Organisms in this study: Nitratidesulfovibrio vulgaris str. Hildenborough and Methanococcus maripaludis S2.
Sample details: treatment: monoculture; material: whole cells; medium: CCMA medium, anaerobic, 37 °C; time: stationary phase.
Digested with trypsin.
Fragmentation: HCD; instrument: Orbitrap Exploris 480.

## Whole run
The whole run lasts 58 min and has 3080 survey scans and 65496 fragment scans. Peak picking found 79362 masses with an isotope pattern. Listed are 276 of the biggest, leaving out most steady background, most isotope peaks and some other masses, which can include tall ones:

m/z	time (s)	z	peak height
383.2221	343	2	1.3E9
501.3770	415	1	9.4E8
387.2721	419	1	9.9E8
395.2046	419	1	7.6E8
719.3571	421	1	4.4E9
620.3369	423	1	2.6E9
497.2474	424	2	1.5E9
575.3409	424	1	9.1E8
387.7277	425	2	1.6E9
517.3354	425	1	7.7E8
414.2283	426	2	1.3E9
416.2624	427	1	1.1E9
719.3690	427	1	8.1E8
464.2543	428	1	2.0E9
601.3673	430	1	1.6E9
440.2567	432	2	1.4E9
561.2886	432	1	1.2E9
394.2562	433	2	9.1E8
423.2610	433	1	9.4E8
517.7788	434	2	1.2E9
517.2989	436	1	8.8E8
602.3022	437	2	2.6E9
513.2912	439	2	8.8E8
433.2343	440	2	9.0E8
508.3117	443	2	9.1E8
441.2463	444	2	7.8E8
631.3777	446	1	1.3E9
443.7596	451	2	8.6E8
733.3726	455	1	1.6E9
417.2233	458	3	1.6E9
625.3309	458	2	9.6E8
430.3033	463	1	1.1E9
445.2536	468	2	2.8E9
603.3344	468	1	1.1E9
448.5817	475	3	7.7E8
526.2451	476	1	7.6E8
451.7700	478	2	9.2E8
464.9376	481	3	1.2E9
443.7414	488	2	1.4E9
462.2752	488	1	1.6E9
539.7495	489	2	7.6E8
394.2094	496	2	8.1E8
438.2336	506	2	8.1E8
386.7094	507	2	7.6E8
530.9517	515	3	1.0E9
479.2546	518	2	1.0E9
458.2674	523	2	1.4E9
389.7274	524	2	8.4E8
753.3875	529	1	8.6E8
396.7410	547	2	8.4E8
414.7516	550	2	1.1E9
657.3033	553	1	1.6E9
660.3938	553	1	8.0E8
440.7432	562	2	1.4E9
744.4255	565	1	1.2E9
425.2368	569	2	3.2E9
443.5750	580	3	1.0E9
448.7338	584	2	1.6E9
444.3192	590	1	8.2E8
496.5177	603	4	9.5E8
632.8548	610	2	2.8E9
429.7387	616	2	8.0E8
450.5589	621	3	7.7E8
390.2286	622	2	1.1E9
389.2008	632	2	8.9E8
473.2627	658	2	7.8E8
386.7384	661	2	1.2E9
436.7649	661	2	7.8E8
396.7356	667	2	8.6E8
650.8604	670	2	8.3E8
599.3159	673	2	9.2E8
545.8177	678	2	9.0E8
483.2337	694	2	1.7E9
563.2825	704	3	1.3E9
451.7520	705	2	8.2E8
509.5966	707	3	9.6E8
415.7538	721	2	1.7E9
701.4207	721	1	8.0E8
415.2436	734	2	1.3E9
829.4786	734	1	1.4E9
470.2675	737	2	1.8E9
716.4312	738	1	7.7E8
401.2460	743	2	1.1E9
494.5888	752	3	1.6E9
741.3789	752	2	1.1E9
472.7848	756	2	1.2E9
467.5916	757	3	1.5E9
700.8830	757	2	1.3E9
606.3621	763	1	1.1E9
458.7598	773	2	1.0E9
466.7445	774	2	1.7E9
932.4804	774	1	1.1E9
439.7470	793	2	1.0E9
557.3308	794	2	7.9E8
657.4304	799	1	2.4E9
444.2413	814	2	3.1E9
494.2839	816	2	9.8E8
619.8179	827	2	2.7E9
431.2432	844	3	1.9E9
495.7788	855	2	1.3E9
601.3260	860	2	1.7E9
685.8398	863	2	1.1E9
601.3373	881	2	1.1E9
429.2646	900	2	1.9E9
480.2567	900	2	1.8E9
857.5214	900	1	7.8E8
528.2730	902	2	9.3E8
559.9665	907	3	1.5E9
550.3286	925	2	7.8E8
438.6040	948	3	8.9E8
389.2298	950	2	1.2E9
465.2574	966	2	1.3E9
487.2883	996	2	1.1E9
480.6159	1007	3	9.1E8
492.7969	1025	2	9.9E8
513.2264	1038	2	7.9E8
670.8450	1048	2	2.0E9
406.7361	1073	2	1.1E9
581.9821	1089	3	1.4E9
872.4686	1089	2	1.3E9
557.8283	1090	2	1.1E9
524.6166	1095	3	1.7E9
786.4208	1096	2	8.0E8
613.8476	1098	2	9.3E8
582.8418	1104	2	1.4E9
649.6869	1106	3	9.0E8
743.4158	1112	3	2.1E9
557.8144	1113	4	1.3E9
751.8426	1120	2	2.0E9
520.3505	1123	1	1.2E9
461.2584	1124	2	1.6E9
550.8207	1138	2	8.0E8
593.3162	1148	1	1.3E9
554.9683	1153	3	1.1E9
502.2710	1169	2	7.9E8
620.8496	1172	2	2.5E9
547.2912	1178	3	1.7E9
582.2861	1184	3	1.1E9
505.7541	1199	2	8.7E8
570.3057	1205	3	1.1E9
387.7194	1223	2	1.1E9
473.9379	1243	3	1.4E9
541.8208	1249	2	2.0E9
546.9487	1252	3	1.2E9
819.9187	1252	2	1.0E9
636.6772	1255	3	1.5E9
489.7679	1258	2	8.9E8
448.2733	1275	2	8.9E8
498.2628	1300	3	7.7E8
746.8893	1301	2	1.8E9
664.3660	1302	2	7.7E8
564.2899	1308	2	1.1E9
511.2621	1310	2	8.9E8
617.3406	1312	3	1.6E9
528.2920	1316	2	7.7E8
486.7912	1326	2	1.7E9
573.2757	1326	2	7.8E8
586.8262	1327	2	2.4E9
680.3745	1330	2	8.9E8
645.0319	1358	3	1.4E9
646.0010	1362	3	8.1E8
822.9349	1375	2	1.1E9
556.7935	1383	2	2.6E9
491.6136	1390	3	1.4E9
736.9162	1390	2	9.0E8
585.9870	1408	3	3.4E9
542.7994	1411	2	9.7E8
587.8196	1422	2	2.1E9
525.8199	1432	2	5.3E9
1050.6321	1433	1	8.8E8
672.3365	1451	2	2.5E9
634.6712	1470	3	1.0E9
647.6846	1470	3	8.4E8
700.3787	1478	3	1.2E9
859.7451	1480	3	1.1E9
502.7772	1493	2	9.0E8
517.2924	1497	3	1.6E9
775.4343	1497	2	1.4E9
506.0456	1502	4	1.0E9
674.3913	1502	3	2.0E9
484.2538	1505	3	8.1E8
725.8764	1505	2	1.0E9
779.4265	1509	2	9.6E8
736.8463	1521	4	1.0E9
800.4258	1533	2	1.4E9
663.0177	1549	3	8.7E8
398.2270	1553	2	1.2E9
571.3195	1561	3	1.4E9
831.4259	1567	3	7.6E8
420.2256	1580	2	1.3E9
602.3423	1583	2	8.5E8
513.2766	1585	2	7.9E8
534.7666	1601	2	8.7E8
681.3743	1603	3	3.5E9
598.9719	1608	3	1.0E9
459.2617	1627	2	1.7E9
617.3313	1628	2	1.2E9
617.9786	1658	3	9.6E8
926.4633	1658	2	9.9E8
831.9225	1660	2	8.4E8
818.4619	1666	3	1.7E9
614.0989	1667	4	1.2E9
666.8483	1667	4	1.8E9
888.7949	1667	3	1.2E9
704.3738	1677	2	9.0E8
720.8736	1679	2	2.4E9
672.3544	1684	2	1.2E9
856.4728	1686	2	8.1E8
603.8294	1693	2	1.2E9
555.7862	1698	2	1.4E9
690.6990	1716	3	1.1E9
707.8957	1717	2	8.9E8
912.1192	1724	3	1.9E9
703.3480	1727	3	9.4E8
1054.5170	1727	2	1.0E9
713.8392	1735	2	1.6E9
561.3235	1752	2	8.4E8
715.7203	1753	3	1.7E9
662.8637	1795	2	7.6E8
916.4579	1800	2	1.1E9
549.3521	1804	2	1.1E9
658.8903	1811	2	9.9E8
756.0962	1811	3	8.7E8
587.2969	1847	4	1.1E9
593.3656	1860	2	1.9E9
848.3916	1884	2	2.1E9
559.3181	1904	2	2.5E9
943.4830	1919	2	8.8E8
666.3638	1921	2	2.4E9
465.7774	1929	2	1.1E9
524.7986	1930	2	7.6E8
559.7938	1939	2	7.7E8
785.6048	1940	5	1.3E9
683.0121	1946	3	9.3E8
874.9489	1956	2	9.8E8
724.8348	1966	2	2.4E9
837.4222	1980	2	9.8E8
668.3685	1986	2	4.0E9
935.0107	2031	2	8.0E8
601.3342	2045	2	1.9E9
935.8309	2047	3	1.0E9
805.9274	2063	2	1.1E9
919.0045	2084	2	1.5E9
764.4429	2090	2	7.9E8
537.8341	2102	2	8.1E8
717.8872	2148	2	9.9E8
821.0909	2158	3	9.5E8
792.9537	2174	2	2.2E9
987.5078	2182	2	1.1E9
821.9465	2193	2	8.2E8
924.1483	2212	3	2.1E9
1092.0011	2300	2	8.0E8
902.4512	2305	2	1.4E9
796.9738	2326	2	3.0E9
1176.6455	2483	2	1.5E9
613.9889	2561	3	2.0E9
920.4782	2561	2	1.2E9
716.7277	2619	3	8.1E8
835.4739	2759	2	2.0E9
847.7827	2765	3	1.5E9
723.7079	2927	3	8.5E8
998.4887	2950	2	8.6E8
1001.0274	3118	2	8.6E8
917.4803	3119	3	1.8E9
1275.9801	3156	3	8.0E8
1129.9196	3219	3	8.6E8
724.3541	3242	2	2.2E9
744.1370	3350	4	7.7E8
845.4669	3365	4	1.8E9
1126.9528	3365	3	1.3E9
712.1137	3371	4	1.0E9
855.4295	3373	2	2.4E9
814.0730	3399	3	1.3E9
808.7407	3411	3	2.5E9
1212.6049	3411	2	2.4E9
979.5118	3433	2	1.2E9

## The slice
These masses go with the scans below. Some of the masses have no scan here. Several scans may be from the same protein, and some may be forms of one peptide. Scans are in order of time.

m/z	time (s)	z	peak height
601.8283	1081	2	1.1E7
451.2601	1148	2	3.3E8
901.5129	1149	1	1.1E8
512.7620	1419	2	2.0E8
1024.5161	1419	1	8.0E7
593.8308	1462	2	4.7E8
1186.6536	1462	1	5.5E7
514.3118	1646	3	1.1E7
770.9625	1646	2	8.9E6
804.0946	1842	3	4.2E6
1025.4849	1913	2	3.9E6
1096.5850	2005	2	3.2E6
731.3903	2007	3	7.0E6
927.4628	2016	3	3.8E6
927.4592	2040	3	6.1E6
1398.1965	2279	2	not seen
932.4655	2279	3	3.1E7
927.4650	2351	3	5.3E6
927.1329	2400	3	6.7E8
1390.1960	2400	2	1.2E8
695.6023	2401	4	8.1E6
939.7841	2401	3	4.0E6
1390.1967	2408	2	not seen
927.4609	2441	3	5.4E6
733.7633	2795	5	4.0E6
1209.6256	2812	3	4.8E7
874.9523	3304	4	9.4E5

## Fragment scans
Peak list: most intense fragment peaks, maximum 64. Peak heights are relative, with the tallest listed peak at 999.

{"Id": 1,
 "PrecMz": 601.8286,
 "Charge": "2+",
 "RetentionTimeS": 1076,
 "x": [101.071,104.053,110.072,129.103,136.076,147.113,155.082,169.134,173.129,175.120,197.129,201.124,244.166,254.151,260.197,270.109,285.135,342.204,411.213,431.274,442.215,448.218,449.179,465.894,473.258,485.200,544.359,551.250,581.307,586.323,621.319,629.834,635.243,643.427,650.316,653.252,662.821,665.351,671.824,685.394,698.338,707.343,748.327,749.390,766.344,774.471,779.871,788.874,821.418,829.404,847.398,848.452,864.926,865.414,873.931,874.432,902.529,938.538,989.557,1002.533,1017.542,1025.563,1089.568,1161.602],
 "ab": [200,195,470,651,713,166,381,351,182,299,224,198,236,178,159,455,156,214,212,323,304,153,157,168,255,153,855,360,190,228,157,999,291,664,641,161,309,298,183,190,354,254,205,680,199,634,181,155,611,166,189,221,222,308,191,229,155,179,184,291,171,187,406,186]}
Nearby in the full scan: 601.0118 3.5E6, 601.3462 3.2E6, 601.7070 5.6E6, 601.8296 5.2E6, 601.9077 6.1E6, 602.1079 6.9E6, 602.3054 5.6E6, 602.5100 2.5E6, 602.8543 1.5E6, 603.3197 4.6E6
First choice: ISGPVVVAEGM(ox)K 0.99
Source protein: A-type ATP synthase subunit A (atpA, Q6LYE7)
Annotation:
y(1)	147.113
y(5)	551.250
y(6)	650.316
y(7)	749.390
y(8)	848.452
y(9)²⁺	473.258
y(10)	1002.533
y(11)	1089.568
b(2)	201.124
y(1)-H2O	129.103
y(6)-CH4SO	586.323
y(7)-CH4SO	685.394
y(10)-CH4SO	938.538
y(11)-CH4SO	1025.563
a(2)	173.129
imm. M	104.053
Probably co-isolated: EAEHGEIVKPDHAYVAPGDSQMVLQKR, 5+, precursor 601.71. Ions: y(1) 175.120, y(3) 431.274, y(4) 544.359, y(5) 643.427, b(6) 653.252, y(6) 774.471, y(7) 902.529, y(8) 989.557, y(10) 1161.602

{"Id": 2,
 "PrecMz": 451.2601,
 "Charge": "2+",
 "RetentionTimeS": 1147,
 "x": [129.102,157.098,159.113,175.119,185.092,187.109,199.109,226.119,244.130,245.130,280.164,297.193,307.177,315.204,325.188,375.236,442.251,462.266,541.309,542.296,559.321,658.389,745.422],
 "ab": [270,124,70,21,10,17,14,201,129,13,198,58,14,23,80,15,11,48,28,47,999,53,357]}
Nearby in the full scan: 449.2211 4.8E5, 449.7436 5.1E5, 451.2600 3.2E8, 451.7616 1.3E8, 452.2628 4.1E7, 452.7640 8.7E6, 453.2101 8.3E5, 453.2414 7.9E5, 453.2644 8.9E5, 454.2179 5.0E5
First choice: GVSVPSISR 0.99
Source protein: A-type ATP synthase subunit A (atpA, Q6LYE7)
Annotation:
y(1)	175.119
y(3)	375.236
y(4)	462.266
y(5)	559.321
y(5)²⁺	280.164
y(6)	658.389
y(7)	745.422
b(2)	157.098
b(3)	244.130
y(5)-H2O	541.309
y(5)-NH3	542.296
b(3)-H2O	226.119
b(4)-H2O	325.188
a(2)	129.102
p-H2O²⁺	442.251
int(VS-CO)	159.113
int(PS)	185.092
int(VS)	187.109

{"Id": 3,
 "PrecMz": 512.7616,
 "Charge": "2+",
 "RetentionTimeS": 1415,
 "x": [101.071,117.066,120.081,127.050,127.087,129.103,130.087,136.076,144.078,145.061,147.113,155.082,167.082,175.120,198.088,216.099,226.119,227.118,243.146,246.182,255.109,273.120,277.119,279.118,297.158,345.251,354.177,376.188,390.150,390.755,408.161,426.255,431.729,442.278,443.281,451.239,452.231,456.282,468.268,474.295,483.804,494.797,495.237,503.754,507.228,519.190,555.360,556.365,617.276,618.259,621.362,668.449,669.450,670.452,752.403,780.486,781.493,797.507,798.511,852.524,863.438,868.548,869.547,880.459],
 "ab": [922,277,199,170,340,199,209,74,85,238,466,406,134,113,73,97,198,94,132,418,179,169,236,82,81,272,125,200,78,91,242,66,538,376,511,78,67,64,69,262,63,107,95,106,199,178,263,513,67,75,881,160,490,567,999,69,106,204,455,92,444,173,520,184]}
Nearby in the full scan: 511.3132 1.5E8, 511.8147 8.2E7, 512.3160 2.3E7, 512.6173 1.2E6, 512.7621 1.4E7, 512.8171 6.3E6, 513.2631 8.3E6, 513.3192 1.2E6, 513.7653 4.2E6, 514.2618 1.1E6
First choice: GSQMFEVVK 0.99
Source protein: A-type ATP synthase subunit A (atpA, Q6LYE7)
Annotation:
y(1)	147.113
y(2)	246.182
y(3)	345.251
y(4)	474.295
y(5)	621.362
y(6)	752.403
y(7)	880.459
b(2)	145.061
b(3)	273.120
y(1)-H2O	129.103
y(1)-NH3	130.087
y(4)-H2O	456.282
y(7)-NH3	863.438
y(7)-H2O²⁺	431.729
b(2)-H2O	127.050
b(3)-H2O	255.109
a(2)	117.066
p-H2O²⁺	503.754
int(FEV)	376.188
int(MFE-H2O)	390.150
int(MFE)	408.161
int(MFEV)	507.228
imm. Q	101.071
imm. F	120.081
Probably co-isolated: GPAQIIPAVR, 2+, precursor 511.31. Ions: b(2) 155.082, y(1) 175.120, b(3) 226.119, b(4) 354.177, y(4) 442.278, y(5) 555.360, y(6) 668.449

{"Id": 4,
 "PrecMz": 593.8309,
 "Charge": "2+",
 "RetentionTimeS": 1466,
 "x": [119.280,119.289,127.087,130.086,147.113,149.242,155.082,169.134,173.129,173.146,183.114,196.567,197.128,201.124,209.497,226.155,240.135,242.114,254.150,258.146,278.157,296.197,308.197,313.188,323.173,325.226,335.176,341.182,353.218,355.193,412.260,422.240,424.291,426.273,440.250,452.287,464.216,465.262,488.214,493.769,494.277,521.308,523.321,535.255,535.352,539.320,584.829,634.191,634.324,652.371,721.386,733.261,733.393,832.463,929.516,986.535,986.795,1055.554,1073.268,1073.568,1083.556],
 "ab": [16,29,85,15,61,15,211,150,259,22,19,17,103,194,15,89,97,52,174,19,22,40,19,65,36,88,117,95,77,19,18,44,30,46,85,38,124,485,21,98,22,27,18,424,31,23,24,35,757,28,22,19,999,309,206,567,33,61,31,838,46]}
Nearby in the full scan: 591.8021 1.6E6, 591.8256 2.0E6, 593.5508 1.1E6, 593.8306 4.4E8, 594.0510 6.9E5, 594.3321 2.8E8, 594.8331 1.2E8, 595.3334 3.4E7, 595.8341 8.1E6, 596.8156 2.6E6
Relative to scan 1, the neutral mass is about 16.00 Da lighter. Recurring here: that scan's b(2) and y(1). Shifted by that mass, divided by the ion's charge: scan 1's y(5) to 535.255, y(6) to 634.324, y(7) to 733.393, y(8) to 832.463, y(9)²⁺ to 465.262.
First choice: ISGPVVVAEGMK 0.99
Source protein: A-type ATP synthase subunit A (atpA, Q6LYE7)
Annotation:
y(1)	147.113
y(2)	278.157
y(3)	335.176
y(4)	464.216
y(5)	535.255
y(6)	634.324
y(7)	733.393
y(8)	832.463
y(9)	929.516
y(9)²⁺	465.262
y(10)	986.535
y(10)²⁺	493.769
y(11)	1073.568
b(2)	201.124
b(3)	258.146
y(1)-NH3	130.086
y(11)-H2O	1055.554
b(2)-H2O	183.114
b(3)-H2O	240.135
a(2)	173.129
p-H2O²⁺	584.829
int(GP-CO)	127.087
int(GP)	155.082
int(PV-CO)	169.134
int(PV)	197.128
int(SGP)	242.114
int(GPV)	254.150
int(PVV)	296.197
int(SGPV)	341.182
int(GPVV)	353.218

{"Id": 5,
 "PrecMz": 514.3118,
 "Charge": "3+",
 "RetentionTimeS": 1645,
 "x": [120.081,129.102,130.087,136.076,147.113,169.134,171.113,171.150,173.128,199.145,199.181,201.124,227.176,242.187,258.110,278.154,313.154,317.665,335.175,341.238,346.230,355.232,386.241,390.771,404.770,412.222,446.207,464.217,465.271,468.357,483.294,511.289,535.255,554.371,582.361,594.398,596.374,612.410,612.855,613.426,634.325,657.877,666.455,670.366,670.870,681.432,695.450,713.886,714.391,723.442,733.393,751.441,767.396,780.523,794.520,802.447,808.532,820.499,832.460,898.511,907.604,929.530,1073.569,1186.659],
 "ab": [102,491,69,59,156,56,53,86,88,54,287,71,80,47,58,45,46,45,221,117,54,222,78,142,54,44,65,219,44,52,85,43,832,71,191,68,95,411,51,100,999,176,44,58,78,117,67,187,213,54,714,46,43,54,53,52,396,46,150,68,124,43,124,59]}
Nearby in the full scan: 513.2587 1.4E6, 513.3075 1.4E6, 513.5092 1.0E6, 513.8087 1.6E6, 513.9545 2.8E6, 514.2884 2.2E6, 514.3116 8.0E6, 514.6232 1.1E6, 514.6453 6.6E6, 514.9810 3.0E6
Compared with scan 4, this peptide measures about 354.27 Da heavier. Shared peaks include that scan's y(2), y(3), y(4), y(5), y(6), y(7), y(8) and y(11). Shifted by that mass: that scan's b(3) to 612.410 (b(6) here).
First choice: IIKISGPVVVAEGMK 0.99
Source protein: A-type ATP synthase subunit A (atpA, Q6LYE7)
Annotation:
y(1)	147.113
y(2)	278.154
y(3)	335.175
y(4)	464.217
y(5)	535.255
y(6)	634.325
y(6)²⁺	317.665
y(7)	733.393
y(8)	832.460
y(11)	1073.569
y(12)	1186.659
y(13)²⁺	657.877
b(2)	227.176
b(4)	468.357
b(6)	612.410
b(7)²⁺	355.232
b(8)	808.532
b(8)²⁺	404.770
b(9)	907.604
y(1)-H2O	129.102
y(1)-NH3	130.087
y(4)-H2O	446.207
b(3)-H2O²⁺	169.134
b(6)-H2O	594.398
b(7)-H2O²⁺	346.230
a(2)	199.181
int(VA)	171.113
int(VV-CO)	171.150
int(IS-CO)	173.128
int(VV)	199.145
int(IS)	201.124
int(IK)	242.187
int(AEG)	258.110
int(KISG)	386.241

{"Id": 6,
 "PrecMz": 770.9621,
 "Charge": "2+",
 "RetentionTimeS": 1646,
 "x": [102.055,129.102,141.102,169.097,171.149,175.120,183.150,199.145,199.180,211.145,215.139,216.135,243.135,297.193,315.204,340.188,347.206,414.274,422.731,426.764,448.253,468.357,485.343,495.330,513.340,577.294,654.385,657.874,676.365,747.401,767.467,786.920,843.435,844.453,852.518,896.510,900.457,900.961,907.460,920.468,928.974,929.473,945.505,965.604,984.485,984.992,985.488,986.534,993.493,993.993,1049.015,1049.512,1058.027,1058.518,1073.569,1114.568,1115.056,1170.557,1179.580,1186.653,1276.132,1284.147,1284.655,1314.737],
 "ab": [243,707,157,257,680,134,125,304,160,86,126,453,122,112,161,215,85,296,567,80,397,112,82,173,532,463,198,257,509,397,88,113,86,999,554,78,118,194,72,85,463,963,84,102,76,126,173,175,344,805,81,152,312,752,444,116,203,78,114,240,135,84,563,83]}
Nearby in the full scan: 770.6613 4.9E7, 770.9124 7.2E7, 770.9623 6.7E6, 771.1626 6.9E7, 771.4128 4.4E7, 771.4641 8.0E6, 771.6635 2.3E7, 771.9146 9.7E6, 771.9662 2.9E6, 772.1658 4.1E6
The same neutral mass as scan 5, at another charge and at about the same time. Shared peaks include scan 5's b(4), y(11), y(12) and y(13)²⁺.
First choice: IIKISGPVVVAEGMK 0.90
Source protein: A-type ATP synthase subunit A (atpA, Q6LYE7)
Annotation:
y(10)	986.534
y(11)	1073.569
y(12)	1186.653
y(13)	1314.737
y(13)²⁺	657.874
b(4)	468.357
y(1)-H2O	129.102
b(10)-NH3²⁺	495.330
a(2)	199.180
imm. E	102.055
Probably co-isolated: VVSKVPLEIEEGNNMRPELTPAVETTAR, 4+, precursor 770.66. Ions: y(1) 175.120, b(2) 199.145, y(3) 347.206, b(4) 414.274, y(4) 448.253, b(5) 513.340, y(5) 577.294, y(6) 676.365, y(7) 747.401, y(8) 844.453, b(8) 852.518, y(9) 945.505, b(9) 965.604

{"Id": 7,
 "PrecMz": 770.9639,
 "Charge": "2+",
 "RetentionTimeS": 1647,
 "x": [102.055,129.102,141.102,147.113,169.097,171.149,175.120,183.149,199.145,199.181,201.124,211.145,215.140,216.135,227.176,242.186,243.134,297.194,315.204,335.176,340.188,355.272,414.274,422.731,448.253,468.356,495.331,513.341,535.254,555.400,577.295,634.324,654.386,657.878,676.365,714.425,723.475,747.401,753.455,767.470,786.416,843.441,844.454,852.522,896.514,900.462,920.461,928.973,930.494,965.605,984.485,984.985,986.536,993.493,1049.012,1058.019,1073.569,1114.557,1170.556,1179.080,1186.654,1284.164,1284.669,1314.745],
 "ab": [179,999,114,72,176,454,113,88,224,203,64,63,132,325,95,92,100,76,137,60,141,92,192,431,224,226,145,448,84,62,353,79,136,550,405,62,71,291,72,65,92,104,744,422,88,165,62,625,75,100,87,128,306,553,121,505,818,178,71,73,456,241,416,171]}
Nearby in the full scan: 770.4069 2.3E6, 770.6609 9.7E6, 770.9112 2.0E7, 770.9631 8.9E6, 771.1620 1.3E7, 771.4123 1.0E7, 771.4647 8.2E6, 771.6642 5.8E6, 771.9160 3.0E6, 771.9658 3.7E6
Same neutral mass as scan 5, in a different charge state and at about the same time. The peaks in common include that scan's b(4), y(1), y(3), y(5), y(6), y(11), y(12) and y(13)²⁺.
First choice: IIKISGPVVVAEGMK 0.99
Source protein: A-type ATP synthase subunit A (atpA, Q6LYE7)
Annotation:
y(1)	147.113
y(3)	335.176
y(5)	535.254
y(6)	634.324
y(10)	986.536
y(11)	1073.569
y(12)	1186.654
y(13)	1314.745
y(13)²⁺	657.878
y(14)²⁺	714.425
b(2)	227.176
b(3)	355.272
b(4)	468.356
y(1)-H2O	129.102
a(2)	199.181
imm. E	102.055
Probably co-isolated: VVSKVPLEIEEGNNMRPELTPAVETTAR, 4+, precursor 770.66. Ions: y(1) 175.120, b(2) 199.145, b(4) 414.274, y(4) 448.253, b(5) 513.341, y(5) 577.295, y(6) 676.365, b(7) 723.475, y(7) 747.401, y(8) 844.454, b(8) 852.522, b(9) 965.605

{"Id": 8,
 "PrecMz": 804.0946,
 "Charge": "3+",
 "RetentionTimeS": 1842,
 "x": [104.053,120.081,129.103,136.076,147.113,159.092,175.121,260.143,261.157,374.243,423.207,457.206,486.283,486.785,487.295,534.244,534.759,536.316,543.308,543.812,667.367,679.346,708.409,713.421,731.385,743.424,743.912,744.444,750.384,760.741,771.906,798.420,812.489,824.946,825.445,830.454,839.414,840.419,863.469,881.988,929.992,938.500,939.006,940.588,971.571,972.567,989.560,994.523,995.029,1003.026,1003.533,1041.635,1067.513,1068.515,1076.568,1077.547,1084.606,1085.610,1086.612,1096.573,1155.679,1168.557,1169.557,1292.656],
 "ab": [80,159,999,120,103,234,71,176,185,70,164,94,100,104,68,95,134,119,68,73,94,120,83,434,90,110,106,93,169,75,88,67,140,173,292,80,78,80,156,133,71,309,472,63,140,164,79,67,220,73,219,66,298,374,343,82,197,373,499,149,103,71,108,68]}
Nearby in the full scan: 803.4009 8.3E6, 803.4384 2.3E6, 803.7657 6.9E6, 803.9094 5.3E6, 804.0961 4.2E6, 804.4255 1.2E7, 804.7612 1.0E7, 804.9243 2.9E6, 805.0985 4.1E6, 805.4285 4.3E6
First choice: MKYLVEDEFVNTKVPEIINK selected as M+1 0.50; alternatively MKYLVEDEFVN(deam)TKVPEIINK 0.35
Source protein: a variant or close relative of A-type ATP synthase subunit A (atpA, Q6LYE7)
Annotation (best match):
y(1)	147.113
y(2)	261.157
y(3)	374.243
y(6)	713.421
y(7)	812.489
y(8)	940.588
y(9)	1041.635
y(10)	1155.679
b(2)	260.143
b(3)	423.207
y(1)-H2O	129.103
b(14)-NH3²⁺	840.419
imm. M	104.053
imm. F	120.081
imm. Y	136.076

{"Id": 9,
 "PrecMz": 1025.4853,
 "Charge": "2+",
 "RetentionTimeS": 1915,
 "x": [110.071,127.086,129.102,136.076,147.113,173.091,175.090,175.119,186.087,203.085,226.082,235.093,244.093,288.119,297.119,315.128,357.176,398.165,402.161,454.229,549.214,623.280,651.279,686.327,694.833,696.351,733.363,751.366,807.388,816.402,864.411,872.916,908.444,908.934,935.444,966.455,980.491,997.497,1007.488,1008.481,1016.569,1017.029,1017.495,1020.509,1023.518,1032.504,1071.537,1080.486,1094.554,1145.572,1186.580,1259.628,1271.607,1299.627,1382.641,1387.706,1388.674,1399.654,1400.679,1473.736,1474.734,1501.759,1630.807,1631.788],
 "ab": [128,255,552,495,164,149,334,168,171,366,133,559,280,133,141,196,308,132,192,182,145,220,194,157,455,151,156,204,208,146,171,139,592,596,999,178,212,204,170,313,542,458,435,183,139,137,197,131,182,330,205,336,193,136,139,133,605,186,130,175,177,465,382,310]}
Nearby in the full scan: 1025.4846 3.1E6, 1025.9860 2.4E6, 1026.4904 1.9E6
First choice: AMYDGIQRPLNEIENATD 0.99
Source protein: A-type ATP synthase subunit A (atpA, Q6LYE7)
Annotation:
y(2)	235.093
y(5)	549.214
y(11)	1271.607
y(12)	1399.654
b(2)	203.085
b(6)	651.279
b(8)	935.444
b(9)	1032.504
b(10)	1145.572
b(11)	1259.628
b(12)	1388.674
b(12)²⁺	694.833
b(13)	1501.759
b(13)²⁺	751.366
b(14)	1630.807
b(15)²⁺	872.916
b(16)²⁺	908.444
y(3)-H2O	288.119
y(4)-H2O	402.161
y(12)-NH3	1382.641
b(12)-NH3²⁺	686.327
b(14)-NH3²⁺	807.388
b(15)-NH3²⁺	864.411
a(2)	175.090
int(AT)	173.091
int(NA)	186.087
int(NE-H2O)	226.082
int(NE)	244.093
int(ENA-H2O)	297.119
int(ENA)	315.128
int(LNE)	357.176
int(PLNE)	454.229
imm. Y	136.076

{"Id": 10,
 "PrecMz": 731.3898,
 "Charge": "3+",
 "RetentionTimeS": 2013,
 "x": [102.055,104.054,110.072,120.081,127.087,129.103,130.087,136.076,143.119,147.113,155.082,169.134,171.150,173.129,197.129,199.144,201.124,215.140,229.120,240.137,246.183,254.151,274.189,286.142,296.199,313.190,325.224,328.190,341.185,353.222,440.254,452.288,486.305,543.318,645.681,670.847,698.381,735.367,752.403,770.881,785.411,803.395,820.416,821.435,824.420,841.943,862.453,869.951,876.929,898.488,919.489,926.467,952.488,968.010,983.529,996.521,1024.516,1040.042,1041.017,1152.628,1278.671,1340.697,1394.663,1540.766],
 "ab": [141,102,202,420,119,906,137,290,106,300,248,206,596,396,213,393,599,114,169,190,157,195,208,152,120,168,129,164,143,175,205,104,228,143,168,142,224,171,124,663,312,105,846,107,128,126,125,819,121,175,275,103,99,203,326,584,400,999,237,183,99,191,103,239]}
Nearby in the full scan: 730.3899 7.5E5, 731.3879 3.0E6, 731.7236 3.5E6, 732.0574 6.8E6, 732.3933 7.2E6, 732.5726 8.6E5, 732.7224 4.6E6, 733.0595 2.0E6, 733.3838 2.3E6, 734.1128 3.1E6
Compared with scan 4, this peptide measures about 1005.50 Da heavier. The peaks in common include scan 4's b(2) and y(1). Moved by the same mass, divided by the ion's charge: that scan's y(3) to 1340.697 (y(12) here), y(5) to 1540.766 (y(14) here), y(9)²⁺ to 968.010 (y(18)²⁺ here), y(10)²⁺ to 996.521 (y(19)²⁺ here).
First choice: ISGPVVVAEGMKGSQMFEVVK 0.99
Source protein: A-type ATP synthase subunit A (atpA, Q6LYE7)
Annotation:
y(1)	147.113
y(2)	246.183
y(3)²⁺	173.129
y(6)	752.403
y(9)	1024.516
y(10)	1152.628
y(12)	1340.697
y(12)²⁺	670.847
y(13)²⁺	735.367
y(14)	1540.766
y(14)²⁺	770.881
y(15)²⁺	820.416
y(16)²⁺	869.951
y(17)²⁺	919.489
y(18)²⁺	968.010
y(18)³⁺	645.681
y(19)²⁺	996.521
y(20)²⁺	1040.042
b(2)	201.124
y(1)-H2O	129.103
y(1)-NH3	130.087
y(7)-H2O	862.453
b(3)-H2O	240.137
int(GP-CO)	127.087
int(GP)	155.082
int(PV-CO)	169.134
int(VV-CO)	171.150
int(PV)	197.129
int(VV)	199.144
int(EV)	229.120
int(GPV)	254.151
int(PVV)	296.199
int(EVV)	328.190
int(SGPV)	341.185
int(GPVV)	353.222
imm. E	102.055
imm. M	104.054
imm. F	120.081

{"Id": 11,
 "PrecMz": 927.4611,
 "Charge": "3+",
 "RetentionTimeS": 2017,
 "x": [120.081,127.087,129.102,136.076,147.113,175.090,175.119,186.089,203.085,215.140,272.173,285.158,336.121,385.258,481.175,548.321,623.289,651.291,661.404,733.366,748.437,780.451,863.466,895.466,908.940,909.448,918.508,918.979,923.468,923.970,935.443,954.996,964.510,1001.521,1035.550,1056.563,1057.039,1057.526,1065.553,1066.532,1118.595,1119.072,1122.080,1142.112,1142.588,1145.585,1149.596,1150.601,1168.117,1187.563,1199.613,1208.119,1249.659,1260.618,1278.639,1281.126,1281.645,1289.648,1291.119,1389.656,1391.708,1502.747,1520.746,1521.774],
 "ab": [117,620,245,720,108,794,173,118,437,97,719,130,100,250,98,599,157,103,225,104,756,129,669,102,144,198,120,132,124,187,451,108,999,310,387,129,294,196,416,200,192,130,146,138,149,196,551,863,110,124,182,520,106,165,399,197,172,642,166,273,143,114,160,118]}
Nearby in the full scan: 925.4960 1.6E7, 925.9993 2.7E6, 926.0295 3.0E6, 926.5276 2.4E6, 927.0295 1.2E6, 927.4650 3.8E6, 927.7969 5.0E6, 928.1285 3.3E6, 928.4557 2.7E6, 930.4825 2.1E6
Compared with scan 9, the neutral mass is about 730.41 Da heavier. Shared peaks include scan 9's b(2), b(6), b(8) and b(10).
First choice: AMYDGIQRPLN(deam)EIENATDSIYIPR 0.98
Source protein: A-type ATP synthase subunit A (atpA, Q6LYE7)
Annotation:
y(1)	175.119
y(2)	272.173
y(3)	385.258
y(4)	548.321
y(5)	661.404
y(6)	748.437
y(7)	863.466
y(8)	964.510
y(9)	1035.550
y(10)	1149.596
y(11)	1278.639
y(12)	1391.708
y(13)	1520.746
y(16)²⁺	923.468
y(17)²⁺	1001.521
y(18)²⁺	1065.553
y(19)²⁺	1122.080
y(20)²⁺	1150.601
y(21)²⁺	1208.119
y(22)²⁺	1289.648
b(2)	203.085
b(4)	481.175
b(6)	651.291
b(8)	935.443
b(10)	1145.585
b(11)	1260.618
b(12)	1389.656
b(13)	1502.747
b(16)²⁺	908.940
y(18)-NH3²⁺	1057.039
y(21)-NH3²⁺	1199.613
y(22)-NH3²⁺	1281.126
a(2)	175.090
a(6)	623.289
int(NA)	186.089
int(YDG)	336.121
imm. Y	136.076
b(16)²⁺ M+1	909.448
y(16)²⁺ M+1	923.970

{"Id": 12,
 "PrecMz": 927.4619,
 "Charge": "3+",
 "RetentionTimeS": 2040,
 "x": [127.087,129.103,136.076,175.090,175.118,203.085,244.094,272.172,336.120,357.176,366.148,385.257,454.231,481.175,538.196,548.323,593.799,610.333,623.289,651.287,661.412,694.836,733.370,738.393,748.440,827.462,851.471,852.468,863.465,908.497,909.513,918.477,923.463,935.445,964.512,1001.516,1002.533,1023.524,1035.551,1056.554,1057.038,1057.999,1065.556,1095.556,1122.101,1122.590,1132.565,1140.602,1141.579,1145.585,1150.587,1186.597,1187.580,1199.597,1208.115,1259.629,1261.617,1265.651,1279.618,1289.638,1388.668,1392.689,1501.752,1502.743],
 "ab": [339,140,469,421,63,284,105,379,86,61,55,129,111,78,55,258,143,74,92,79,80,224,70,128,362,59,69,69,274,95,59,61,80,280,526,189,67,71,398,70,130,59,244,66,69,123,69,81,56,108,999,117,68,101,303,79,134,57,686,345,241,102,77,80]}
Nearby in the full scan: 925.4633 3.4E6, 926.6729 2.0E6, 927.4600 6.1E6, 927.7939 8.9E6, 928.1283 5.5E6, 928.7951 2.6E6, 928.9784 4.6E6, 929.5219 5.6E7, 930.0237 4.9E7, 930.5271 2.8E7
Same precursor as scan 11 and at about the same time. A modification may sit on another residue here, which would move the fragments between the two sites. The peaks in common include that scan's y(8), y(9), y(16)²⁺, y(17)²⁺, y(18)²⁺, y(19)²⁺, y(21)²⁺ and y(22)²⁺.
First choice: AMYDGIQRPLNEIEN(deam)ATDSIYIPR 0.98
Source protein: A-type ATP synthase subunit A (atpA, Q6LYE7)
Annotation:
y(1)	175.118
y(2)	272.172
y(3)	385.257
y(4)	548.323
y(5)	661.412
y(6)	748.440
y(7)	863.465
y(8)	964.512
y(9)	1035.551
y(10)	1150.587
y(11)	1279.618
y(12)	1392.689
y(16)²⁺	923.463
y(17)²⁺	1001.516
y(18)²⁺	1065.556
y(19)²⁺	1122.101
y(21)²⁺	1208.115
y(22)²⁺	1289.638
b(2)	203.085
b(3)	366.148
b(4)	481.175
b(5)	538.196
b(6)	651.287
b(8)	935.445
b(10)	1145.585
b(11)	1259.629
b(12)	1388.668
b(12)²⁺	694.836
b(13)	1501.752
y(10)-H2O	1132.565
y(11)-H2O	1261.617
y(18)-H2O²⁺	1056.554
y(18)-NH3²⁺	1057.038
y(20)-H2O²⁺	1141.579
y(21)-NH3²⁺	1199.597
a(2)	175.090
a(6)	623.289
int(NE)	244.094
int(YDG)	336.120
int(LNE)	357.176
int(PLNE)	454.231
imm. Y	136.076
b(13) M+1	1502.743

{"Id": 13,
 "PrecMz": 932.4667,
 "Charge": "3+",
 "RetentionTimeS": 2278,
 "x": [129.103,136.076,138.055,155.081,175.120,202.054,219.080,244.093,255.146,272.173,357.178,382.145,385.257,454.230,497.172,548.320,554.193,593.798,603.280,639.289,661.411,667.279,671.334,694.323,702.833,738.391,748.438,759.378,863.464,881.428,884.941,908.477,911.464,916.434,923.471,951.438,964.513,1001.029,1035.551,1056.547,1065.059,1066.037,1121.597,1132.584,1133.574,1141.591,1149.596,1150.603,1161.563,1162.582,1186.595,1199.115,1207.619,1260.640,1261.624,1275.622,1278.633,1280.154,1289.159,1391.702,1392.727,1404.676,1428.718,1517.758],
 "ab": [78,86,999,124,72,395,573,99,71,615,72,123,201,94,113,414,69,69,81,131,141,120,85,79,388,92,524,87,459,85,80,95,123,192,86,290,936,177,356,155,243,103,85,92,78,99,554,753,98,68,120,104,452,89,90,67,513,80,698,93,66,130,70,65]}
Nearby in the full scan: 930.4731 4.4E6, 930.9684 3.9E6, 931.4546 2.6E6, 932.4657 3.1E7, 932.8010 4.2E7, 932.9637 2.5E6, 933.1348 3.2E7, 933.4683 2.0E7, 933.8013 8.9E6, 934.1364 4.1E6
Against scan 12, the neutral mass is about 15.01 Da heavier. Recurring here: scan 12's y(2), y(3), y(4), y(5), y(6), y(7), y(8) and y(9).
First choice: AM(ox)YDGIQRPLNEIENATDSIYIPR 0.99
Source protein: A-type ATP synthase subunit A (atpA, Q6LYE7)
Annotation:
y(1)	175.120
y(2)	272.173
y(3)	385.257
y(4)	548.320
y(5)	661.411
y(6)	748.438
y(7)	863.464
y(8)	964.513
y(9)	1035.551
y(10)	1149.596
y(11)	1278.633
y(17)²⁺	1001.029
y(18)²⁺	1065.059
y(19)²⁺	1121.597
y(21)²⁺	1207.619
y(22)²⁺	1289.159
b(2)	219.080
b(3)	382.145
b(4)	497.172
b(5)	554.193
b(6)	667.279
b(8)	951.438
b(10)	1161.563
b(11)	1275.622
b(12)	1404.676
b(12)²⁺	702.833
b(13)	1517.758
b(13)²⁺	759.378
b(16)²⁺	916.434
y(2)-NH3	255.146
y(11)-H2O	1260.640
y(11)-NH3	1261.624
y(18)-NH3²⁺	1056.547
y(20)-NH3²⁺	1141.591
y(21)-NH3²⁺	1199.115
y(22)-H2O²⁺	1280.154
b(2)-CH4SO	155.081
b(6)-CH4SO	603.280
b(12)-NH3²⁺	694.323
a(10)	1133.574
int(NE)	244.093
int(LNE)	357.178
int(PLNE)	454.230
imm. Y	136.076
y(10) M+1	1150.603

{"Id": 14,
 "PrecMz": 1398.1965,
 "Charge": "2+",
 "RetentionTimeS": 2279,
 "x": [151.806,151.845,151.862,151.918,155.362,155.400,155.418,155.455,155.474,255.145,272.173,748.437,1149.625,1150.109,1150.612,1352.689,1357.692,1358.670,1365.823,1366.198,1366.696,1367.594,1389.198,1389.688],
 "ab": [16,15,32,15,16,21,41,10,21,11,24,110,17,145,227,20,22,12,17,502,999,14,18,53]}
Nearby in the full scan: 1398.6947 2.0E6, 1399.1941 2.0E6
First choice: AM(ox)YDGIQRPLNEIENATDSIYIPR 0.60; alternatively another sequence or form 0.40
Source protein: A-type ATP synthase subunit A (atpA, Q6LYE7), if the peptide is right
Annotation:
y(2)	272.173
y(6)	748.437
y(20)²⁺	1150.109
y(2)-NH3	255.145
p-H2O²⁺	1389.198
p-NH3²⁺	1389.688
y(20)²⁺ M+1	1150.612

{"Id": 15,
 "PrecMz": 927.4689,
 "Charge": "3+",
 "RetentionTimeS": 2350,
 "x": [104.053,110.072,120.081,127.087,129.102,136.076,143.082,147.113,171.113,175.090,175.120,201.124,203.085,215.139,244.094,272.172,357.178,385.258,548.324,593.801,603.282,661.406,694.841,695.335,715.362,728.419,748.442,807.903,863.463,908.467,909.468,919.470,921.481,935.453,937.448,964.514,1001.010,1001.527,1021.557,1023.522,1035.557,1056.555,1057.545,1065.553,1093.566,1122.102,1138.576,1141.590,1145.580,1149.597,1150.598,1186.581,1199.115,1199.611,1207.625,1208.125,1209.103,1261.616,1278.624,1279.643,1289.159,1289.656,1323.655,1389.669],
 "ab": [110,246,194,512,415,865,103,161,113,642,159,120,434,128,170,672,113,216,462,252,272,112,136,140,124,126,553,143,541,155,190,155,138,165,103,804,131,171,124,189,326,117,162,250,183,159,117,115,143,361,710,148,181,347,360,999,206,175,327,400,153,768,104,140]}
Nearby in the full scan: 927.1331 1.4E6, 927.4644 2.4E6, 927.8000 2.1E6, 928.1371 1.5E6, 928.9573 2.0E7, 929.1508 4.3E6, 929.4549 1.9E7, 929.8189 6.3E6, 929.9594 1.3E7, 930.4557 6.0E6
Same precursor as scan 12, but 5 min later. A modification may sit on another residue here, which would move the fragments between the two sites. Recurring here: scan 12's y(7), y(8), y(9), y(17)²⁺, y(18)²⁺, y(19)²⁺, y(21)²⁺ and y(22)²⁺.
First choice: AMYDGIQRPLN(deam)EIENATDSIYIPR 0.85; alternatively another sequence or form 0.15
Source protein: A-type ATP synthase subunit A (atpA, Q6LYE7)
Annotation:
y(1)	175.120
y(2)	272.172
y(3)	385.258
y(4)	548.324
y(5)	661.406
y(6)	748.442
y(7)	863.463
y(8)	964.514
y(9)	1035.557
y(10)	1149.597
y(11)	1278.624
y(17)²⁺	1001.527
y(18)²⁺	1065.553
y(19)²⁺	1122.102
y(20)²⁺	1150.598
y(21)²⁺	1208.125
y(22)²⁺	1289.656
b(2)	203.085
b(8)	935.453
b(10)	1145.580
b(12)	1389.669
b(12)²⁺	695.335
y(11)-NH3	1261.616
y(18)-H2O²⁺	1056.555
y(20)-H2O²⁺	1141.590
y(21)-H2O²⁺	1199.115
y(21)-NH3²⁺	1199.611
a(2)	175.090
int(GI)	171.113
int(SI)	201.124
int(EN)	244.094
int(IEN)	357.178
imm. M	104.053
imm. Y	136.076

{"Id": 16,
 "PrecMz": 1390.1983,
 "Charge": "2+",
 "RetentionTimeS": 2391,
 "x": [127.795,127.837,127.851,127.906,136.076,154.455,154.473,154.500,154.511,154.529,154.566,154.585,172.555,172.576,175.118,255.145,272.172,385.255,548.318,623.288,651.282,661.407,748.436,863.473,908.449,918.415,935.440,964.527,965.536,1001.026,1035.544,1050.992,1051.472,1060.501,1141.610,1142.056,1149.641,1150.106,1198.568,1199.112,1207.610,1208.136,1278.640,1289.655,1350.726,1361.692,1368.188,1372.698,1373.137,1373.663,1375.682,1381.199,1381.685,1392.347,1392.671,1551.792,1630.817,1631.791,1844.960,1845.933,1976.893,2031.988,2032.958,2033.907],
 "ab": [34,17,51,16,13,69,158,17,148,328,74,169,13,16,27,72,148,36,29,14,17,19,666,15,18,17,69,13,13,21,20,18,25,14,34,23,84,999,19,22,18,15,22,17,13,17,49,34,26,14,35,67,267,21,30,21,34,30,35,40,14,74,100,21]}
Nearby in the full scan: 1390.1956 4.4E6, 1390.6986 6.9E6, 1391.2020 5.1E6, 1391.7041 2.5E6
Against scan 11, the neutral mass is about 0.98 Da lighter. Recurring here: that scan's y(3), y(4), y(5), y(6), y(7), y(8), y(9) and y(11). Shifted by that mass, divided by the ion's charge: that scan's b(16)²⁺ to 908.449, y(17)²⁺ to 1001.026, y(20)²⁺ to 1150.106, y(21)²⁺ to 1207.610.
First choice: AMYDGIQRPLNEIENATDSIYIPR 0.99
Source protein: A-type ATP synthase subunit A (atpA, Q6LYE7)
Annotation:
y(1)	175.118
y(2)	272.172
y(3)	385.255
y(4)	548.318
y(5)	661.407
y(6)	748.436
y(7)	863.473
y(8)	964.527
y(9)	1035.544
y(11)	1278.640
y(16)	1844.960
y(17)²⁺	1001.026
y(20)²⁺	1150.106
y(21)²⁺	1207.610
b(6)	651.282
b(8)	935.440
b(14)	1630.817
b(16)²⁺	908.449
y(2)-NH3	255.145
y(20)-NH3²⁺	1141.610
y(21)-NH3²⁺	1199.112
b(8)-NH3	918.415
b(19)-H2O²⁺	1050.992
b(19)-NH3²⁺	1051.472
a(6)	623.288
p-H2O²⁺	1381.199
p-NH3²⁺	1381.685
imm. Y	136.076
y(8) M+1	965.536

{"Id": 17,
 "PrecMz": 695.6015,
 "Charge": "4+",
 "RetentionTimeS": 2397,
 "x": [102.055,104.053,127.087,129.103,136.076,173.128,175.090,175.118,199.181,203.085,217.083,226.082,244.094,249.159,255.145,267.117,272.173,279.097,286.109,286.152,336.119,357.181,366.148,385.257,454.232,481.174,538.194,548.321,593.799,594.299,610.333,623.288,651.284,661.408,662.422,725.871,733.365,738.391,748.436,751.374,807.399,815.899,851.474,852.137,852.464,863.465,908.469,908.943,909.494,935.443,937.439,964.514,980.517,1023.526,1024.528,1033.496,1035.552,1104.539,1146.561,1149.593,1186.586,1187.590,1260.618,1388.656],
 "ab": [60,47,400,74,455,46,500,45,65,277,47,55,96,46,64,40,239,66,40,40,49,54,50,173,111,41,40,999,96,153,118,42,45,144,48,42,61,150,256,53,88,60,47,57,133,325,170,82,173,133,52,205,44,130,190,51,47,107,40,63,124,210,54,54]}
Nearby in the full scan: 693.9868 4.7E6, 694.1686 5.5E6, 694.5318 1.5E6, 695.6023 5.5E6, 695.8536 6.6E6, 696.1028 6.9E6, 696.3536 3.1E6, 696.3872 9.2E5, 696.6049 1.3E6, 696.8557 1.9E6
Same neutral mass as scan 16, at another charge and at about the same time. The peaks in common include scan 16's y(2), y(3), y(4), y(5), y(6), y(7), y(8) and y(9).
First choice: AMYDGIQRPLNEIENATDSIYIPR 0.99
Source protein: A-type ATP synthase subunit A (atpA, Q6LYE7)
Annotation:
y(1)	175.118
y(2)	272.173
y(3)	385.257
y(4)	548.321
y(5)	661.408
y(6)	748.436
y(7)	863.465
y(8)	964.514
y(9)	1035.552
y(10)	1149.593
b(2)	203.085
b(3)	366.148
b(4)	481.174
b(5)	538.194
b(6)	651.284
b(8)	935.443
b(12)	1388.656
b(13)²⁺	751.374
b(14)²⁺	815.899
y(2)-NH3	255.145
y(11)-H2O	1260.618
a(2)	175.090
a(6)	623.288
int(TD)	217.083
int(NE-H2O)	226.082
int(NE)	244.094
int(YD)	279.097
int(YDG)	336.119
int(PLNE)	454.232
imm. E	102.055
imm. M	104.053
imm. Y	136.076

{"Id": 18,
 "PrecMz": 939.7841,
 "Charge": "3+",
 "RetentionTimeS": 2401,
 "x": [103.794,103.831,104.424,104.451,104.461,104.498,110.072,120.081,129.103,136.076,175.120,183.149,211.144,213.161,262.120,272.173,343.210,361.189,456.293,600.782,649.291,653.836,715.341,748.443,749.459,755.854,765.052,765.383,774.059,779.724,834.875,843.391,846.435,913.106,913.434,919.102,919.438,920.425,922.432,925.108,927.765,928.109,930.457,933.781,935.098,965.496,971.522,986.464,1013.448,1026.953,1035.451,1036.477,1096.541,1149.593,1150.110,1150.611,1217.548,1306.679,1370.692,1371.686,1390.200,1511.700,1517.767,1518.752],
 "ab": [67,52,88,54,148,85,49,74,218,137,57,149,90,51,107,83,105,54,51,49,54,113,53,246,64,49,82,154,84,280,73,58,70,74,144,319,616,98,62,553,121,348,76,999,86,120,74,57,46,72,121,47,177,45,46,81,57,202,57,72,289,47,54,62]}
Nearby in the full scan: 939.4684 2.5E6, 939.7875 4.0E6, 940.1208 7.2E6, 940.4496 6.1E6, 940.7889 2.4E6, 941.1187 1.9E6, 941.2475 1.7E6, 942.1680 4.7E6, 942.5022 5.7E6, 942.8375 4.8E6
First choice: unidentified

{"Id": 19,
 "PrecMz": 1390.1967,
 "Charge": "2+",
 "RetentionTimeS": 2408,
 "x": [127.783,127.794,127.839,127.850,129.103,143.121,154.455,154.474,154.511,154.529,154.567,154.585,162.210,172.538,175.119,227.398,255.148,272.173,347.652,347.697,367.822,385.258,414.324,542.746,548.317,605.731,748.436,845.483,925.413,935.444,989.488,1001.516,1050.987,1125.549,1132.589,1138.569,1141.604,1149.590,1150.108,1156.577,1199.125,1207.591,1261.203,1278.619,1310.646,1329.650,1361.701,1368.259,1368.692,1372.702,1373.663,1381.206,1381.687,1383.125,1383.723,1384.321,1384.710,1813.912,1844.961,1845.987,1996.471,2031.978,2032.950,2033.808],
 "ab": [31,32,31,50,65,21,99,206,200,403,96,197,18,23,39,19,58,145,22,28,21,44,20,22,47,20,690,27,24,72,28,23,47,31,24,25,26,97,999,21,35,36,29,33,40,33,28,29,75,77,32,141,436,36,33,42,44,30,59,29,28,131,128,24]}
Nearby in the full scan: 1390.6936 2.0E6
The same neutral mass as scan 17, at another charge and at about the same time. Recurring here: that scan's b(8), y(1), y(2), y(3), y(4), y(6) and y(10).
First choice: AMYDGIQRPLNEIENATDSIYIPR 0.90
Source protein: A-type ATP synthase subunit A (atpA, Q6LYE7)
Annotation:
y(1)	175.119
y(2)	272.173
y(3)	385.258
y(4)	548.317
y(6)	748.436
y(10)	1149.590
y(16)	1844.961
y(20)²⁺	1150.108
b(8)	935.444
y(2)-NH3	255.148
y(20)-NH3²⁺	1141.604
b(19)-H2O²⁺	1050.987
p-NH3²⁺	1381.687

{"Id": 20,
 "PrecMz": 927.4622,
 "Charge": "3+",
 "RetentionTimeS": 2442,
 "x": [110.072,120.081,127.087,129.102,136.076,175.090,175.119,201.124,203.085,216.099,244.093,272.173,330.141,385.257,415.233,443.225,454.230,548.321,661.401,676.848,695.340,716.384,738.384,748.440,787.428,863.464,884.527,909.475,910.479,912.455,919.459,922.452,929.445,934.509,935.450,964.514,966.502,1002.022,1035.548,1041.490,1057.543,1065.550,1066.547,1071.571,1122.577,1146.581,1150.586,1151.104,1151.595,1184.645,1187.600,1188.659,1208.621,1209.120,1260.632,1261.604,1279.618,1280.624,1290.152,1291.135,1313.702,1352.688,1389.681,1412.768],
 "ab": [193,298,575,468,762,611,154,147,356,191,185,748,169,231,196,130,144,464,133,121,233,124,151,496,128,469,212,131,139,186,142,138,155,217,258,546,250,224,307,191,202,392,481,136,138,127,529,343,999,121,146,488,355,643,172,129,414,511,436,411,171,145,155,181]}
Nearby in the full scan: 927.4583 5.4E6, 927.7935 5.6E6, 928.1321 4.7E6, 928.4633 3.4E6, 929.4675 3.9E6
The same precursor as scan 12, but 7 min later. The peaks in common include that scan's y(5), y(6), y(7), y(8), y(9), y(10), y(11) and y(18)²⁺.
First choice: AMYDGIQRPLNEIEN(deam)ATDSIYIPR 0.85; alternatively AMYDGIQRPLN(deam)EIENATDSIYIPR 0.10
Source protein: A-type ATP synthase subunit A (atpA, Q6LYE7)
Annotation (best match):
y(1)	175.119
y(2)	272.173
y(3)	385.257
y(4)	548.321
y(5)	661.401
y(6)	748.440
y(7)	863.464
y(8)	964.514
y(9)	1035.548
y(10)	1150.586
y(11)	1279.618
y(18)²⁺	1065.550
b(2)	203.085
b(8)	935.450
y(11)-H2O	1261.604
a(2)	175.090
int(PLNE)	454.230
imm. Y	136.076
y(11) M+1	1280.624

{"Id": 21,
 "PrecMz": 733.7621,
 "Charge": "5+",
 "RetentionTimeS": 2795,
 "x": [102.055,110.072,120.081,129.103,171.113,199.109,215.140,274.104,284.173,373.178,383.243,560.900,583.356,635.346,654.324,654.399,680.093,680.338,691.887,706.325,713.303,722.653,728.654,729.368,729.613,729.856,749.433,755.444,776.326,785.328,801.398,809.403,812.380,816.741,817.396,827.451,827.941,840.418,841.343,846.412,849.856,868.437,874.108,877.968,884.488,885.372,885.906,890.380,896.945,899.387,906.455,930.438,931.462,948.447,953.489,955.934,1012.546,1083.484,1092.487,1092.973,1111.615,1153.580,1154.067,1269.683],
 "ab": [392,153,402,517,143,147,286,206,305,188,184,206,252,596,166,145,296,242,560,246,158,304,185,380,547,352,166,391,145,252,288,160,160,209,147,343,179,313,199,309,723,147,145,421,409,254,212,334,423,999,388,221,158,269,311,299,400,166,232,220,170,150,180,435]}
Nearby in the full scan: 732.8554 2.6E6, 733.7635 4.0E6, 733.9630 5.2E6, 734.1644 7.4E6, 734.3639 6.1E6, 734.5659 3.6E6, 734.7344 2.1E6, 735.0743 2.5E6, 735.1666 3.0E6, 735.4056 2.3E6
First choice: EIKWDFEPTAAAGDEVITGDVIGTVQETASIVHK with a calcium ion in place of two protons (+37.947 Da) (unlocalised) 0.90
Source protein: A-type ATP synthase subunit A (atpA, Q6LYE7)
Annotation:
y(2)	284.173
y(3)	383.243
y(5)	583.356
y(6)	654.399
y(7)	755.444
y(8)	884.488
y(9)	1012.546
y(10)	1111.615
y(12)	1269.683
y(12)²⁺	635.346
y(13)²⁺	691.887
y(16)²⁺	827.451
y(17)²⁺	877.968
y(22)²⁺	1153.580
y(24)³⁺	816.741
y(25)³⁺	840.418
y(26)³⁺	874.108
y(27)³⁺	906.455
b(7)	948.447
b(12)²⁺	680.338
b(14)²⁺	785.328
b(15)²⁺	849.856
b(16)²⁺	899.387
b(17)²⁺	955.934
b(20)²⁺	1092.487
y(1)-H2O	129.103
b(5)-H2O	654.324
b(6)-H2O	801.398
b(7)-H2O	930.438
b(14)-H2O²⁺	776.326
b(15)-NH3²⁺	841.343
b(16)-H2O²⁺	890.380
b(20)-H2O²⁺	1083.484
a(1)	102.055
a(2)	215.140
int(IG)	171.113
int(PT)	199.109
int(TGD)	274.104
imm. H	110.072
imm. F	120.081

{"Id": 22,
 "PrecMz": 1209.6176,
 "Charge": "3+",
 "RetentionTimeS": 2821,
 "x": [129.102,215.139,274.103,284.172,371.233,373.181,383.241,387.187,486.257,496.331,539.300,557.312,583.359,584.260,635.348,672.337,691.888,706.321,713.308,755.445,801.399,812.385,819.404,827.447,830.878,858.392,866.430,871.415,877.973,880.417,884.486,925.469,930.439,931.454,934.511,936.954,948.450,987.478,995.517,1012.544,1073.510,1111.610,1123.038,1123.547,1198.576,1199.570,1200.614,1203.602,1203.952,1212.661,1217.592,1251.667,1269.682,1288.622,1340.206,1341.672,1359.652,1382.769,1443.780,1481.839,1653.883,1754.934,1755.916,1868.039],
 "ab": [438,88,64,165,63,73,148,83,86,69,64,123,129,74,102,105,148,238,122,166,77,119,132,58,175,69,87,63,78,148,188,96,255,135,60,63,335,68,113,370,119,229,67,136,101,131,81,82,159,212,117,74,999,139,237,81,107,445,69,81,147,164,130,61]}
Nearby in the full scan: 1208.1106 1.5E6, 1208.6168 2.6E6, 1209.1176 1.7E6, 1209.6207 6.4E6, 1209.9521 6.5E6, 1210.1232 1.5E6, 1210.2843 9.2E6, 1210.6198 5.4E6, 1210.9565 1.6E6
Compared with scan 21, the neutral mass is about 37.94 Da lighter. The peaks in common include that scan's y(8), y(9), y(10), y(12), y(12)²⁺, y(13)²⁺, y(16)²⁺ and y(17)²⁺. Moved by the same mass, divided by the ion's charge: that scan's b(15)²⁺ to 830.878, b(16)²⁺ to 880.417, b(17)²⁺ to 936.954, b(20)²⁺ to 1073.510.
First choice: EIKWDFEPTAAAGDEVITGDVIGTVQETASIVHK 0.99
Source protein: A-type ATP synthase subunit A (atpA, Q6LYE7)
Annotation:
y(2)	284.172
y(3)	383.241
y(4)	496.331
y(5)	583.359
y(7)	755.445
y(8)	884.486
y(9)	1012.544
y(10)	1111.610
y(11)	1212.661
y(12)	1269.682
y(12)²⁺	635.348
y(13)	1382.769
y(13)²⁺	691.888
y(14)	1481.839
y(16)	1653.883
y(16)²⁺	827.447
y(17)	1754.934
y(17)²⁺	877.973
y(18)	1868.039
y(18)²⁺	934.511
y(27)²⁺	1340.206
b(3)	371.233
b(4)	557.312
b(5)	672.337
b(6)	819.404
b(7)	948.450
b(10)	1217.592
b(11)	1288.622
b(12)	1359.652
b(15)²⁺	830.878
b(16)²⁺	880.417
b(17)²⁺	936.954
b(18)²⁺	987.478
b(20)²⁺	1073.510
b(21)²⁺	1123.038
y(1)-H2O	129.102
y(9)-NH3	995.517
y(12)-H2O	1251.667
b(4)-H2O	539.300
b(6)-H2O	801.399
b(7)-H2O	930.439
b(10)-H2O	1199.570
b(16)-H2O²⁺	871.415
a(2)	215.139
p-H2O³⁺	1203.602
p-NH3³⁺	1203.952
int(TGD)	274.103
int(ITGD)	387.187
b(21)²⁺ M+1	1123.547

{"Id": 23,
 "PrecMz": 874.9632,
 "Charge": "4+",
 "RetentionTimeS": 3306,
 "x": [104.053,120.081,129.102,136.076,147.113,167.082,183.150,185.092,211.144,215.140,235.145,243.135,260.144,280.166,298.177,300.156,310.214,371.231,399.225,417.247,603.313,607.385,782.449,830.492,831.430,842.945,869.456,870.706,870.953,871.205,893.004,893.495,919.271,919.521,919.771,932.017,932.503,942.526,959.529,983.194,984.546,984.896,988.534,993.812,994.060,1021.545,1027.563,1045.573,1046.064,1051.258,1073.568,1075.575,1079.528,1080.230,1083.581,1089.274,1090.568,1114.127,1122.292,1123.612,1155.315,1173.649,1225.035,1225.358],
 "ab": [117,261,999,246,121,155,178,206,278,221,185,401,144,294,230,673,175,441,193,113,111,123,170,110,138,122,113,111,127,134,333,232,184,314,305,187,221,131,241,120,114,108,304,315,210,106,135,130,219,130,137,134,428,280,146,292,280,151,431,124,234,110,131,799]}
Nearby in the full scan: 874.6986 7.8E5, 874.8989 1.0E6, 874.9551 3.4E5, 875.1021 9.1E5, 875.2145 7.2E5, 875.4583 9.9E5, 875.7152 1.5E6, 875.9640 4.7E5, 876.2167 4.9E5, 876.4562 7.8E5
First choice: M(ox)KYLVEDEFVNTKVPEIINKMESELGALIK 0.60; alternatively another sequence or form 0.40
Source protein: a variant or close relative of A-type ATP synthase subunit A (atpA, Q6LYE7), if the peptide is right
Annotation:
y(1)	147.113
y(8)	830.492
y(9)	959.529
y(10)	1090.568
y(16)²⁺	893.004
y(17)²⁺	942.526
y(20)²⁺	1114.127
y(1)-H2O	129.102
y(10)-NH3	1073.568
p-NH3⁴⁺	870.706
imm. M	104.053
imm. F	120.081
imm. Y	136.076
p-NH3⁴⁺ M+1	870.953
p-NH3⁴⁺ M+2	871.205

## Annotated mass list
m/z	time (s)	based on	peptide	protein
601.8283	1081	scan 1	ISGPVVVAEGM(ox)K	atpA
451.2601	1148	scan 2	GVSVPSISR	atpA
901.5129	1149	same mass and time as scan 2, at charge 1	GVSVPSISR	atpA
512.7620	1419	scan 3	GSQMFEVVK	atpA
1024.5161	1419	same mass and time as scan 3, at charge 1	GSQMFEVVK	atpA
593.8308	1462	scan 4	ISGPVVVAEGMK	atpA
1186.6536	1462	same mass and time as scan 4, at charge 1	ISGPVVVAEGMK	atpA
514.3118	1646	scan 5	IIKISGPVVVAEGMK	atpA
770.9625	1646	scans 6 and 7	IIKISGPVVVAEGMK	atpA
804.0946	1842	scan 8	MKYLVEDEFVNTKVPEIINK selected as M+1 (uncertain)	a variant or close relative of atpA
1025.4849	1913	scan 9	AMYDGIQRPLNEIENATD	atpA
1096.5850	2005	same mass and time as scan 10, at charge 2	ISGPVVVAEGMKGSQMFEVVK	atpA
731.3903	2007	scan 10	ISGPVVVAEGMKGSQMFEVVK	atpA
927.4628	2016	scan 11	AMYDGIQRPLN(deam)EIENATDSIYIPR	atpA
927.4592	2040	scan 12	AMYDGIQRPLNEIEN(deam)ATDSIYIPR	atpA
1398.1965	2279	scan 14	AM(ox)YDGIQRPLNEIENATDSIYIPR (uncertain)	atpA, if the peptide is right
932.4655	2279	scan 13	AM(ox)YDGIQRPLNEIENATDSIYIPR	atpA
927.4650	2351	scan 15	AMYDGIQRPLN(deam)EIENATDSIYIPR	atpA
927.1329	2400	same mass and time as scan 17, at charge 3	AMYDGIQRPLNEIENATDSIYIPR	atpA
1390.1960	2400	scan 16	AMYDGIQRPLNEIENATDSIYIPR	atpA
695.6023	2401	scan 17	AMYDGIQRPLNEIENATDSIYIPR	atpA
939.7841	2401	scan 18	no label	-
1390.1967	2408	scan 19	AMYDGIQRPLNEIENATDSIYIPR	atpA
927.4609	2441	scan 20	AMYDGIQRPLNEIEN(deam)ATDSIYIPR (site uncertain)	atpA
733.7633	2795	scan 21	EIKWDFEPTAAAGDEVITGDVIGTVQETASIVHK plus a calcium ion in place of two protons (+37.947 Da), site not determined	atpA
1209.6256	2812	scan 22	EIKWDFEPTAAAGDEVITGDVIGTVQETASIVHK	atpA
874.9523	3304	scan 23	M(ox)KYLVEDEFVNTKVPEIINKMESELGALIK (uncertain)	a variant or close relative of atpA, if the peptide is right

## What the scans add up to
- Scans 1, 2, 3, 4, 5, 6, 7, 8, 9, 10, 11, 12, 13, 15, 16, 17, 19, 20, 21 and 22: 9 peptides of A-type ATP synthase subunit A (atpA, Q6LYE7) or of its close relatives. Scans 14 and 23 may belong here too.